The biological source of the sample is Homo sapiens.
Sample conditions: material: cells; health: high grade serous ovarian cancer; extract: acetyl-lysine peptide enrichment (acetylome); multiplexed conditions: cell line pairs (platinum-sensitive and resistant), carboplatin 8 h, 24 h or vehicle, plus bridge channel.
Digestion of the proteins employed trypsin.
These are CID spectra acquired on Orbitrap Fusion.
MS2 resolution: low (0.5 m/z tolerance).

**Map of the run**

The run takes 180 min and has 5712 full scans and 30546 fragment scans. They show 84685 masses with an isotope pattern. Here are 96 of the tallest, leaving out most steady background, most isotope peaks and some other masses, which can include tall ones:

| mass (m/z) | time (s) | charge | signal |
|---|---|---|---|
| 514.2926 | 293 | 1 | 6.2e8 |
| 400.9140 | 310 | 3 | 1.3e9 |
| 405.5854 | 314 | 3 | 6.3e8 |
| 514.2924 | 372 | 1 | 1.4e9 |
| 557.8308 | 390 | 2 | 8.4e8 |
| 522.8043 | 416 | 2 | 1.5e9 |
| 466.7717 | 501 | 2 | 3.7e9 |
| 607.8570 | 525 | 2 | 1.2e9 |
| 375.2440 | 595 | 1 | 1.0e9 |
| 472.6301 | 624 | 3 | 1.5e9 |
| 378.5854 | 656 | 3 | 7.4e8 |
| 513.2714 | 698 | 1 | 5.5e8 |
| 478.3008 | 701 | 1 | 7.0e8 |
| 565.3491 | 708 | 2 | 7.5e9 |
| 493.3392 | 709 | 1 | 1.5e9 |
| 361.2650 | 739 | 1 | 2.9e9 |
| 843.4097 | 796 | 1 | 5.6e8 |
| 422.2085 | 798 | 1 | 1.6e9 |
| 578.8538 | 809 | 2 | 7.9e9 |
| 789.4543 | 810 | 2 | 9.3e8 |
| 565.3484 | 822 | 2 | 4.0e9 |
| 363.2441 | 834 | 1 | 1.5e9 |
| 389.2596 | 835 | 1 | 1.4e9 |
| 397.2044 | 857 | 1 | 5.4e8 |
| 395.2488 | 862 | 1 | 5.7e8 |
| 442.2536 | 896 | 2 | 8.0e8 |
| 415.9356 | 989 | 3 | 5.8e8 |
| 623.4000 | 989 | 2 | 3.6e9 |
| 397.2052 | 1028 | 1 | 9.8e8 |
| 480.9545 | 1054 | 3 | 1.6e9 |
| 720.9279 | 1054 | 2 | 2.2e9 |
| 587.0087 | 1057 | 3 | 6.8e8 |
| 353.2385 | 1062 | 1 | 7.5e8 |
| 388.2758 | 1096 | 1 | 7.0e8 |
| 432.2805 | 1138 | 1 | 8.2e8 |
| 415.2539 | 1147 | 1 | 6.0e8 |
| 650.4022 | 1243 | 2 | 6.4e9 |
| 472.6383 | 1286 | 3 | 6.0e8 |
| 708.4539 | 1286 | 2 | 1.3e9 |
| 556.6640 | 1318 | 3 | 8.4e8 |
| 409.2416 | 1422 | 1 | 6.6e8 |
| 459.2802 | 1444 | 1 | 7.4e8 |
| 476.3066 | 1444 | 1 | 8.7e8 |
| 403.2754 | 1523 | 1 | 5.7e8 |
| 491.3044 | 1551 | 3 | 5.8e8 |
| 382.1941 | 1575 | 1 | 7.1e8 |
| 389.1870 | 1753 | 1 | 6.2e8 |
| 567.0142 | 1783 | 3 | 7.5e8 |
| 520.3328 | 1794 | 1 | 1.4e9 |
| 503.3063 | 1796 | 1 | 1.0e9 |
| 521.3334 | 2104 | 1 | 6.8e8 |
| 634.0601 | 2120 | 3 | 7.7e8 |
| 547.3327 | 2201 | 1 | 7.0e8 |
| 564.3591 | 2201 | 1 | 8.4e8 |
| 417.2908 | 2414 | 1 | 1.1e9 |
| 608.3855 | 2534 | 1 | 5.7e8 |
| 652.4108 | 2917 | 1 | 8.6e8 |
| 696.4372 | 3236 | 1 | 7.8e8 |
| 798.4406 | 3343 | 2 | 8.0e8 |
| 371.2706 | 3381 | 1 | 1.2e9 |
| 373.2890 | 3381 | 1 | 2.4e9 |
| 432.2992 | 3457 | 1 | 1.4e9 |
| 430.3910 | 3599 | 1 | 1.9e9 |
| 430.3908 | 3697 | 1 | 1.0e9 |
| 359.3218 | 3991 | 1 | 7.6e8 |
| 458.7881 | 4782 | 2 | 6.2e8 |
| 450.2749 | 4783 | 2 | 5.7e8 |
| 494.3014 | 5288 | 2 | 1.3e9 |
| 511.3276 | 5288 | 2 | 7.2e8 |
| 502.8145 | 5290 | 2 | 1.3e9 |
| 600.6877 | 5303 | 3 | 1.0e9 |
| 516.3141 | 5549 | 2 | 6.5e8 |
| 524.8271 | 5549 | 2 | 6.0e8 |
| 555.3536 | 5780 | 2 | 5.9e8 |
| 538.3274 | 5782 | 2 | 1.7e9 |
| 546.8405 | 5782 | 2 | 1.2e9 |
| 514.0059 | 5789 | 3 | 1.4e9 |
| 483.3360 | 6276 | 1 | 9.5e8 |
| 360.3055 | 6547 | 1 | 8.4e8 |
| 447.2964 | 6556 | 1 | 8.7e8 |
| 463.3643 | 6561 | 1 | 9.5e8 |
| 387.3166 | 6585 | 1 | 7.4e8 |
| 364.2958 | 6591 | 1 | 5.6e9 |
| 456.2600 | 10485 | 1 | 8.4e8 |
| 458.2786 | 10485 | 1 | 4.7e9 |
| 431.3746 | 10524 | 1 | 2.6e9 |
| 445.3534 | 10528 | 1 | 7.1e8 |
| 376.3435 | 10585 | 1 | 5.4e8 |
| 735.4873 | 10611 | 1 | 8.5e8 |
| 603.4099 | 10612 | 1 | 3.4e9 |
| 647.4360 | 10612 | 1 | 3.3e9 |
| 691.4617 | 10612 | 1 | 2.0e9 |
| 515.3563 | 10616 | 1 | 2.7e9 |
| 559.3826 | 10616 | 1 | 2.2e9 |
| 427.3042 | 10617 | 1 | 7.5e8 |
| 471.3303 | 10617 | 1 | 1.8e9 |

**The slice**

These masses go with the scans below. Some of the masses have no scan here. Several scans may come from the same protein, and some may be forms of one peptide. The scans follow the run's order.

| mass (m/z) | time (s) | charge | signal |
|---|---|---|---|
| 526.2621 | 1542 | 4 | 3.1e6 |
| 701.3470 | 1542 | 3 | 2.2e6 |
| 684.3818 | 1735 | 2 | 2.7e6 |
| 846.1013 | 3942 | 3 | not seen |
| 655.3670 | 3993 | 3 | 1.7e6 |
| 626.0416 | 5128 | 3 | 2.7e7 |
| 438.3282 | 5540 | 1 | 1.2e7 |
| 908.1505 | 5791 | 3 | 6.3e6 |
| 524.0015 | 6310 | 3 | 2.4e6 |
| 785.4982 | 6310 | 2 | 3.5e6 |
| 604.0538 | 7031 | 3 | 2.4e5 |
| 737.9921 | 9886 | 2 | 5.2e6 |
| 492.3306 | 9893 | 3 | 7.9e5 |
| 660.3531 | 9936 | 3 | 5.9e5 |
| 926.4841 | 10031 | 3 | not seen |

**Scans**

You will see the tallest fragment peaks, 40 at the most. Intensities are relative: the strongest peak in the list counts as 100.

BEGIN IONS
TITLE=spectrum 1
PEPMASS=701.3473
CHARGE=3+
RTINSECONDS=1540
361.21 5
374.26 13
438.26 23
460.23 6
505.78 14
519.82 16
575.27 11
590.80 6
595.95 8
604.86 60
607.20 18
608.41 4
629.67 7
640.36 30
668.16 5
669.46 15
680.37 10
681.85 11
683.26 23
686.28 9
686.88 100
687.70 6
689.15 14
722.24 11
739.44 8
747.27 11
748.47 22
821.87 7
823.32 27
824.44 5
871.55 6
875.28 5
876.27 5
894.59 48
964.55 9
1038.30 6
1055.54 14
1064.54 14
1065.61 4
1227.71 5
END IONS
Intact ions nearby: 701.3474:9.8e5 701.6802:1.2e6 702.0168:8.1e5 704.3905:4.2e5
Possible peptides: {"(tmt)-HAHGDQYK(ac)ATDFVADR": "very high, 99%"}
Protein: Isocitrate dehydrogenase [NADP], mitochondrial (IDH2, P48735)
Peak assignments: 361.21 y3 +ADR, 460.23 y4 +V, 607.20 y5 +F, 722.24 y6 +D, 823.32 y7 +T, 894.59 y8 +A, 1064.54 y9 +K(ac), 1227.71 y10 +Y, 575.27 b3 +(tmt)-HAH, 747.27 b5 +GD, 374.26 b5++, 875.28 b6 +Q, 1038.30 b7 +Y, 519.82 b7++, 604.86 b8++ +K(ac), 640.36 b9++ +A, 748.47 b11++ +TD, 821.87 b12++ +F, 871.55 b13++ +V, 964.55 b15++ +AD, 876.27 y8-H2O, 669.46 y11-H2O++, 595.95 b8-H2O++, 681.85 b10-H2O++, 739.44 b11-H2O++, 438.26 b2 or b6++, 824.44 y7 iso1, 1065.61 y9 iso1

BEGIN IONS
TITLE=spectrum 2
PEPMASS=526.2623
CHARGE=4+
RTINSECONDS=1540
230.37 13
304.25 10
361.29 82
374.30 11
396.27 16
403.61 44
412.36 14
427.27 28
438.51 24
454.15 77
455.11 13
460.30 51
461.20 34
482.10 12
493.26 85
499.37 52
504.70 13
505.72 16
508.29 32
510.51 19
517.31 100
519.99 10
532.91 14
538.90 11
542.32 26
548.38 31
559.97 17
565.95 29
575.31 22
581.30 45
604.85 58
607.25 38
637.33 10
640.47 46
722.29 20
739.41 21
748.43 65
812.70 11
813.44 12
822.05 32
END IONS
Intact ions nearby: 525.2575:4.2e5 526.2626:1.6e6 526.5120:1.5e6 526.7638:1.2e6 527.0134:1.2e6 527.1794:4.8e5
Same neutral mass as scan 1, at another charge and at about the same time. The peaks in common include scan 1's b8++, b9++, b11++, b12++, y3, y4, y5 and y6.
Possible peptides: {"(tmt)-HAHGDQYK(ac)ATDFVADR": "very high, 99%"}
Protein: Isocitrate dehydrogenase [NADP], mitochondrial (IDH2, P48735)
Peak assignments: 361.29 y3 +ADR, 460.30 y4 +V, 607.25 y5 +F, 304.25 y5++, 722.29 y6 +D, 412.36 y7++ +T, 532.91 y9++ +K(ac)A, 575.31 b3 +(tmt)-HAH, 374.30 b5++ +GD, 519.99 b7++ +QY, 604.85 b8++ +K(ac), 403.61 b8+++, 640.47 b9++ +A, 748.43 b11++ +TD, 499.37 b11+++, 822.05 b12++ +F, 548.38 b12+++, 581.30 b13+++ +V, 739.41 b11-H2O++, 438.51 b6++ or b2

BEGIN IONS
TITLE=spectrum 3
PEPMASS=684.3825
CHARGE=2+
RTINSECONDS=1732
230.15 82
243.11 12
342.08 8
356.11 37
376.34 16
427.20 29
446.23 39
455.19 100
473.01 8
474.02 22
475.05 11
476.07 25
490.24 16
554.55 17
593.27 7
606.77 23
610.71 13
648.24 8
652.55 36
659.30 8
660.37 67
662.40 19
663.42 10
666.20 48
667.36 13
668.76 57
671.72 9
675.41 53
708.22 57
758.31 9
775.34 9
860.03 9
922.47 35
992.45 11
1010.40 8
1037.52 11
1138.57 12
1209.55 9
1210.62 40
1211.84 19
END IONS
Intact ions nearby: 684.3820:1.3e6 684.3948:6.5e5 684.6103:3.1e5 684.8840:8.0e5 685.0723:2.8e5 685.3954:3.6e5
Possible peptides: {"(tmt)-TDFDK(ac)NK(tmt)": "very high, 99%"}
Protein: Isocitrate dehydrogenase [NADP], mitochondrial (IDH2, P48735)
Peak assignments: 376.34 y1 +K(tmt), 490.24 y2 +N, 660.37 y3 +K(ac), 775.34 y4 +D, 922.47 y5 +F, 1037.52 y6 +D, 446.23 b2 +(tmt)-TD, 593.27 b3 +F, 708.22 b4 +D, 992.45 b6 +K(ac)N, 758.31 y4-NH3, 675.41 prec-H2O++

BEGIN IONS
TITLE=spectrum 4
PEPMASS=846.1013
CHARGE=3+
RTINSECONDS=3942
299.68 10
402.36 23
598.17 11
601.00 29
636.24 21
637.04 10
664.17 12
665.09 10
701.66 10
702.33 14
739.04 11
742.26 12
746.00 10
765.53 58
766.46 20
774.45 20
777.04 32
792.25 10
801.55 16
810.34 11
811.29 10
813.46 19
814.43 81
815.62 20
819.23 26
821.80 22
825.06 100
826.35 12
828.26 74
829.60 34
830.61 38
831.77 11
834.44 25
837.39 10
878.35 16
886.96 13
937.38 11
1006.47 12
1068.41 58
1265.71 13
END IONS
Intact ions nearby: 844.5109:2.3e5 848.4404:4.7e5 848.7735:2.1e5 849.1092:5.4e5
Possible peptides: {"(tmt)-RPDFAQQQAMQQLTFDGK(ac)R": "very high, 99%"}
Protein: pre-mRNA 3' end processing protein WDR33 (WDR33, Q9C0J8)
Peak assignments: 402.36 y3 +GK(ac)R, 664.17 y5 +FD, 765.53 y6 +T, 1006.47 y8 +QL, 1265.71 y10 +MQ, 299.68 b3++ +(tmt)-RPD, 601.00 b8++, 636.24 b9++ +A, 702.33 b10++ +M, 886.96 b13++ +QQL, 937.38 b14++ +T, 1068.41 b16++ +FD, 598.17 y15+++ or b3, 878.35 y7 or b13-NH3++, 766.46 y6 iso1

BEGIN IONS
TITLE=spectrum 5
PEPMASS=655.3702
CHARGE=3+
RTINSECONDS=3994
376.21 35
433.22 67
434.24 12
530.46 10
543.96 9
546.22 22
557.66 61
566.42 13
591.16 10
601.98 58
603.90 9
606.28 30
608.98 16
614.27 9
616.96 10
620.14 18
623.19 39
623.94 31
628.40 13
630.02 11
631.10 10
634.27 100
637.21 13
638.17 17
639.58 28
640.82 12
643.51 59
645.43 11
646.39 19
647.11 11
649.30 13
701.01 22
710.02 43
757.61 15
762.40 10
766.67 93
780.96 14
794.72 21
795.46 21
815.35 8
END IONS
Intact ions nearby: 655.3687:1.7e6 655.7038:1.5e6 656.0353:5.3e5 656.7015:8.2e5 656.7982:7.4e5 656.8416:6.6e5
Possible peptides: {"(tmt)-TEVSDK(ac)SIATDLGK(tmt)": "high, 90%"}
Protein: Protein NPAT (NPAT, Q14207)
Peak assignments: 376.21 y1 +K(tmt), 433.22 y2 +G, 546.22 y3 +L, 762.40 y5 +TD, 646.39 b4, 566.42 b8++, 601.98 b9++ +A, 710.02 b11++ +TD, 766.67 b12++ +L, 434.24 y2 iso1

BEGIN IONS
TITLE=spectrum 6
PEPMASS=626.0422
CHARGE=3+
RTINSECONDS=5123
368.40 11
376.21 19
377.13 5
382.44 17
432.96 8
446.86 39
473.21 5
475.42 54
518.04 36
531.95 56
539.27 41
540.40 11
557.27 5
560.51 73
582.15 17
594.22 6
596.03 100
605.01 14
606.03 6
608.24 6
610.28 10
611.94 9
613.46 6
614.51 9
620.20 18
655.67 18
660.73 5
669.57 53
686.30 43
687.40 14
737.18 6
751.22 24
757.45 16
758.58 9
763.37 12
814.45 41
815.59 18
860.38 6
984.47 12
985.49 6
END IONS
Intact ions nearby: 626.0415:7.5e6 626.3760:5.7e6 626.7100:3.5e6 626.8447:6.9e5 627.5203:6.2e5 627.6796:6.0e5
Possible peptides: {"(tmt)-ILK(ac)HEGLGAFYK(tmt)": "very high, 99%"}
Protein: Mitochondrial adenyl nucleotide antiporter SLC25A24 (SLC25A24, Q6NUK1)
Peak assignments: 376.21 y1 +K(tmt), 539.27 y2 +Y, 686.30 y3 +F, 757.45 y4 +A, 814.45 y5 +G, 984.47 y7 +GL, 557.27 y8++ +E, 763.37 b4, 382.44 b4++, 475.42 b6++ +EG, 531.95 b7++ +L, 560.51 b8++ +G, 596.03 b9++ +A, 669.57 b10++ +F, 751.22 b11++ +Y, 446.86 b5++ or b10+++, 620.20 prec-H2O+++, 377.13 y1 iso1, 540.40 y2 iso1, 687.40 y3 iso1, 758.58 y4 iso1, 815.59 y5 iso1, 985.49 y7 iso1

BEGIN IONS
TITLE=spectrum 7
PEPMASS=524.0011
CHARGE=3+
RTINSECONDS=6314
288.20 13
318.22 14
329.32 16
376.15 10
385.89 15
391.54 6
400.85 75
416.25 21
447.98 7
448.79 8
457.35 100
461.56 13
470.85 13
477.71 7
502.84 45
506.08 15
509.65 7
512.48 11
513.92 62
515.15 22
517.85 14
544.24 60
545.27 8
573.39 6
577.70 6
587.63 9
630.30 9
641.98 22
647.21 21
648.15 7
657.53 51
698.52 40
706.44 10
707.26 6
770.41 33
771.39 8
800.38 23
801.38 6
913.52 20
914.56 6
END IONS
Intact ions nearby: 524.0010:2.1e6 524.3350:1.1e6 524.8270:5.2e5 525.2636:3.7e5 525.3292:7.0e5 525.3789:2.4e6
Possible peptides: {"(tmt)-SLSLK(ac)LIQQLR": "very high, 99%"}
Protein: RNA cytidine acetyltransferase (NAT10, Q9H0A0)
Peak assignments: 288.20 y2 +LR, 416.25 y3 +Q, 544.24 y4 +Q, 657.53 y5 +I, 329.32 y5++, 770.41 y6 +L, 385.89 y6++, 470.85 y7++ +K(ac), 630.30 b4, 800.38 b5 +K(ac), 400.85 b5++, 913.52 b6 +L, 457.35 b6++, 513.92 b7++ +I, 577.70 b8++ +Q, 641.98 b9++ +Q, 698.52 b10++ +L, 545.27 y4 iso1, 771.39 y6 iso1, 801.38 b5 iso1, 914.56 b6 iso1

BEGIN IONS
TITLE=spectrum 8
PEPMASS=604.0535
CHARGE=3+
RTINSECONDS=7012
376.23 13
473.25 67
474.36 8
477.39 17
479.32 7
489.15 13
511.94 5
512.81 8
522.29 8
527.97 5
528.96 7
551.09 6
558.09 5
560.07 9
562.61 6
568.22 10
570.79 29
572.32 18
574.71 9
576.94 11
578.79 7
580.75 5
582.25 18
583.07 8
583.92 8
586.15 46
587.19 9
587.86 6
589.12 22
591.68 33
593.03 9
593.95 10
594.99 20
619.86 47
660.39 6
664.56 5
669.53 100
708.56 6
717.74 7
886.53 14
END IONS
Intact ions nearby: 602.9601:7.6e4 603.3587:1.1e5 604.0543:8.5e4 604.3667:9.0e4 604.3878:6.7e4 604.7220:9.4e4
Possible peptides: {"(tmt)-VVLELK(ac)ADVVPK(tmt)": "very high, 99%"}
Protein: Peptidyl-prolyl cis-trans isomerase F, mitochondrial (PPIF, P30405)
Peak assignments: 376.23 y1 +K(tmt), 473.25 y2 +P, 572.32 y3 +V, 477.39 b6++, 512.81 b7++ +A, 619.86 b9++ +DV, 669.53 b10++ +V, 660.39 b10-H2O++, 570.79 y8++ or b8++, 474.36 y2 iso1

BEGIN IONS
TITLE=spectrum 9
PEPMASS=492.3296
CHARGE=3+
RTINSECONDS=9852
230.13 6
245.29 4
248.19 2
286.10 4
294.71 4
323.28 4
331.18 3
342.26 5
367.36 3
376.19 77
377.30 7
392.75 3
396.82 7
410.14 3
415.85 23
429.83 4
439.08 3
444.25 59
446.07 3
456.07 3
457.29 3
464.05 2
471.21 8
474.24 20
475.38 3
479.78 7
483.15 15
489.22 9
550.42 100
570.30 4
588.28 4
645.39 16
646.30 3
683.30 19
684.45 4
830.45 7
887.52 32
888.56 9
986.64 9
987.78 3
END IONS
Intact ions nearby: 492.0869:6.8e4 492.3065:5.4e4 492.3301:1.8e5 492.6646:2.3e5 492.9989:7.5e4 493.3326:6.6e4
Possible peptides: {"(tmt)-ILNIFGVIK(tmt)": "very high, 99%"}
Protein: Transferrin receptor protein 1 (TFRC, P02786)
Peak assignments: 376.19 y1 +K(tmt), 489.22 y2 +I, 245.29 y2++, 588.28 y3 +V, 294.71 y3++, 645.39 y4 +G, 323.28 y4++, 396.82 y5++ +F, 683.30 b4, 342.26 b4++, 830.45 b5 +F, 415.85 b5++, 887.52 b6 +G, 444.25 b6++, 986.64 b7 +V, 550.42 b8++ +I, 377.30 y1 iso1, 646.30 y4 iso1, 684.45 b4 iso1, 888.56 b6 iso1, 987.78 b7 iso1

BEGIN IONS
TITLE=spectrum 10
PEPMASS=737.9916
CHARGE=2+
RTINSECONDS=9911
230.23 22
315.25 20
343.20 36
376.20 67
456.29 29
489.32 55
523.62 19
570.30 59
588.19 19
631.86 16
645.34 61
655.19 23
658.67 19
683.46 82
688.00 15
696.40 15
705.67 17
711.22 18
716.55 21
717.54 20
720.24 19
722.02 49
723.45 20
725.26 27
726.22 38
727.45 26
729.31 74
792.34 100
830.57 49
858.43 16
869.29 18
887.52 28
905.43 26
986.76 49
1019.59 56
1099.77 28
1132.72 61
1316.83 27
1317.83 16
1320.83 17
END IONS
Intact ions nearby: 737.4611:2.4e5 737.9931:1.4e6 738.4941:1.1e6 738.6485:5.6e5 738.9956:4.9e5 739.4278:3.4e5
The same neutral mass as scan 9, at another charge. Shared peaks include that scan's b4, b5, b6, b7, y1, y2 and y4.
Possible peptides: {"(tmt)-ILNIFGVIK(tmt)": "very high, 99%"}
Protein: Transferrin receptor protein 1 (TFRC, P02786)
Peak assignments: 376.20 y1 +K(tmt), 489.32 y2 +I, 645.34 y4 +GV, 792.34 y5 +F, 905.43 y6 +I, 1019.59 y7 +N, 1132.72 y8 +L, 343.20 b1 +(tmt)-I, 456.29 b2 +L, 570.30 b3 +N, 683.46 b4 +I, 830.57 b5 +F, 887.52 b6 +G, 986.76 b7 +V, 1099.77 b8 +I, 315.25 a1, 729.31 prec-H2O++

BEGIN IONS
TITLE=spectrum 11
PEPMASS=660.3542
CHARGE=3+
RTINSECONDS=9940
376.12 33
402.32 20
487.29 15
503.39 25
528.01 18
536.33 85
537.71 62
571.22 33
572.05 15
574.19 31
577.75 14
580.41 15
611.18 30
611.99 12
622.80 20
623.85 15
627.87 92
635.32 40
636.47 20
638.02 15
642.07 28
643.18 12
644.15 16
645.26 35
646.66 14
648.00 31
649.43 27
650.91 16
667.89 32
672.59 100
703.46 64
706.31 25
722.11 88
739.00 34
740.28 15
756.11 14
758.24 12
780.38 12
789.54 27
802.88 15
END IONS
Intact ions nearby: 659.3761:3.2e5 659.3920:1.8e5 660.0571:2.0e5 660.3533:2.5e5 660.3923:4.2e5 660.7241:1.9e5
Possible peptides: {"(tmt)-QDDPFELFIAATNIR": "high, 90%"}
Protein: RNA cytidine acetyltransferase (NAT10, Q9H0A0)
Peak assignments: 402.32 y3 +NIR, 503.39 y4 +T, 645.26 y6 +AA, 758.24 y7 +I, 648.00 y11++, 537.71 b7++, 611.18 b8++ +F, 667.89 b9++ +I, 703.46 b10++ +A, 739.00 b11++ +A, 789.54 b12++ +T, 574.19 y5 or y10++

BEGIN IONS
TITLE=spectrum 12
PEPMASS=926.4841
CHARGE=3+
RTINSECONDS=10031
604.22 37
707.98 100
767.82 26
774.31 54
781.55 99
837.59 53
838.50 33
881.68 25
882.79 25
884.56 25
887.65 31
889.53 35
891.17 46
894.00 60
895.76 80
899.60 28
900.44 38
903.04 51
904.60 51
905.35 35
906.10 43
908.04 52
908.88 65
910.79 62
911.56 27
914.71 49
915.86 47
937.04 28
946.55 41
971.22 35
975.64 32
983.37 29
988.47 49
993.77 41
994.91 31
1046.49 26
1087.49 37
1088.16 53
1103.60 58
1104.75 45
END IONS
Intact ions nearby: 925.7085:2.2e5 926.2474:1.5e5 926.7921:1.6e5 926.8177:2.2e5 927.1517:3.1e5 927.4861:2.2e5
Possible peptides: {"(tmt)-LNEHFLNTTDFLDTIK(ac)SNLDR": "high, 90%"}
Protein: Isocitrate dehydrogenase [NADP], mitochondrial (IDH2, P48735)
Peak assignments: 604.22 y5, 774.31 y6 +K(ac), 887.65 y7 +I, 988.47 y8 +T, 1103.60 y9 +D, 983.37 b6, 707.98 b10++, 781.55 b11++ +F, 895.76 b13++ +LD, 1087.49 b16++ +TIK(ac), 937.04 b14-H2O++, 1104.75 y9 iso1

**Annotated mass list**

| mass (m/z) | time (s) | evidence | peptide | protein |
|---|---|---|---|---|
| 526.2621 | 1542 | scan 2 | (tmt)-HAHGDQYK(ac)ATDFVADR | IDH2 |
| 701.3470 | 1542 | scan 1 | (tmt)-HAHGDQYK(ac)ATDFVADR | IDH2 |
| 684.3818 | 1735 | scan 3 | (tmt)-TDFDK(ac)NK(tmt) | IDH2 |
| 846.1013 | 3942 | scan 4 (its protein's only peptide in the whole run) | (tmt)-RPDFAQQQAMQQLTFDGK(ac)R | WDR33 (rests on one peptide) |
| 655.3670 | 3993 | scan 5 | (tmt)-TEVSDK(ac)SIATDLGK(tmt) | NPAT |
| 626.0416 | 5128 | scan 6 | (tmt)-ILK(ac)HEGLGAFYK(tmt) | SLC25A24 |
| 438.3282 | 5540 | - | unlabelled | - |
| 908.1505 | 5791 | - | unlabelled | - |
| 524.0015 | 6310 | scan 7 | (tmt)-SLSLK(ac)LIQQLR | NAT10 |
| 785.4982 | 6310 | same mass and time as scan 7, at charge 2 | (tmt)-SLSLK(ac)LIQQLR | NAT10 |
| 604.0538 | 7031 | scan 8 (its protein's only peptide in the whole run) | (tmt)-VVLELK(ac)ADVVPK(tmt) | PPIF (rests on one peptide) |
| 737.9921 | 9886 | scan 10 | (tmt)-ILNIFGVIK(tmt) | TFRC |
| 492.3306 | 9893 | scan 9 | (tmt)-ILNIFGVIK(tmt) | TFRC |
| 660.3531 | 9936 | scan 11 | (tmt)-QDDPFELFIAATNIR | NAT10 |
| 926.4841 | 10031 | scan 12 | (tmt)-LNEHFLNTTDFLDTIK(ac)SNLDR | IDH2 |

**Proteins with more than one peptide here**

- Scans 1, 2, 3 and 12: 3 peptides of Isocitrate dehydrogenase [NADP], mitochondrial (IDH2, P48735). These scans cover residues 173-188, 276-282 and 427-447 of its 452 residues.
- Scans 7 and 11: 2 peptides of RNA cytidine acetyltransferase (NAT10, Q9H0A0). These scans cover residues 89-103 and 422-432 of its 1025 residues.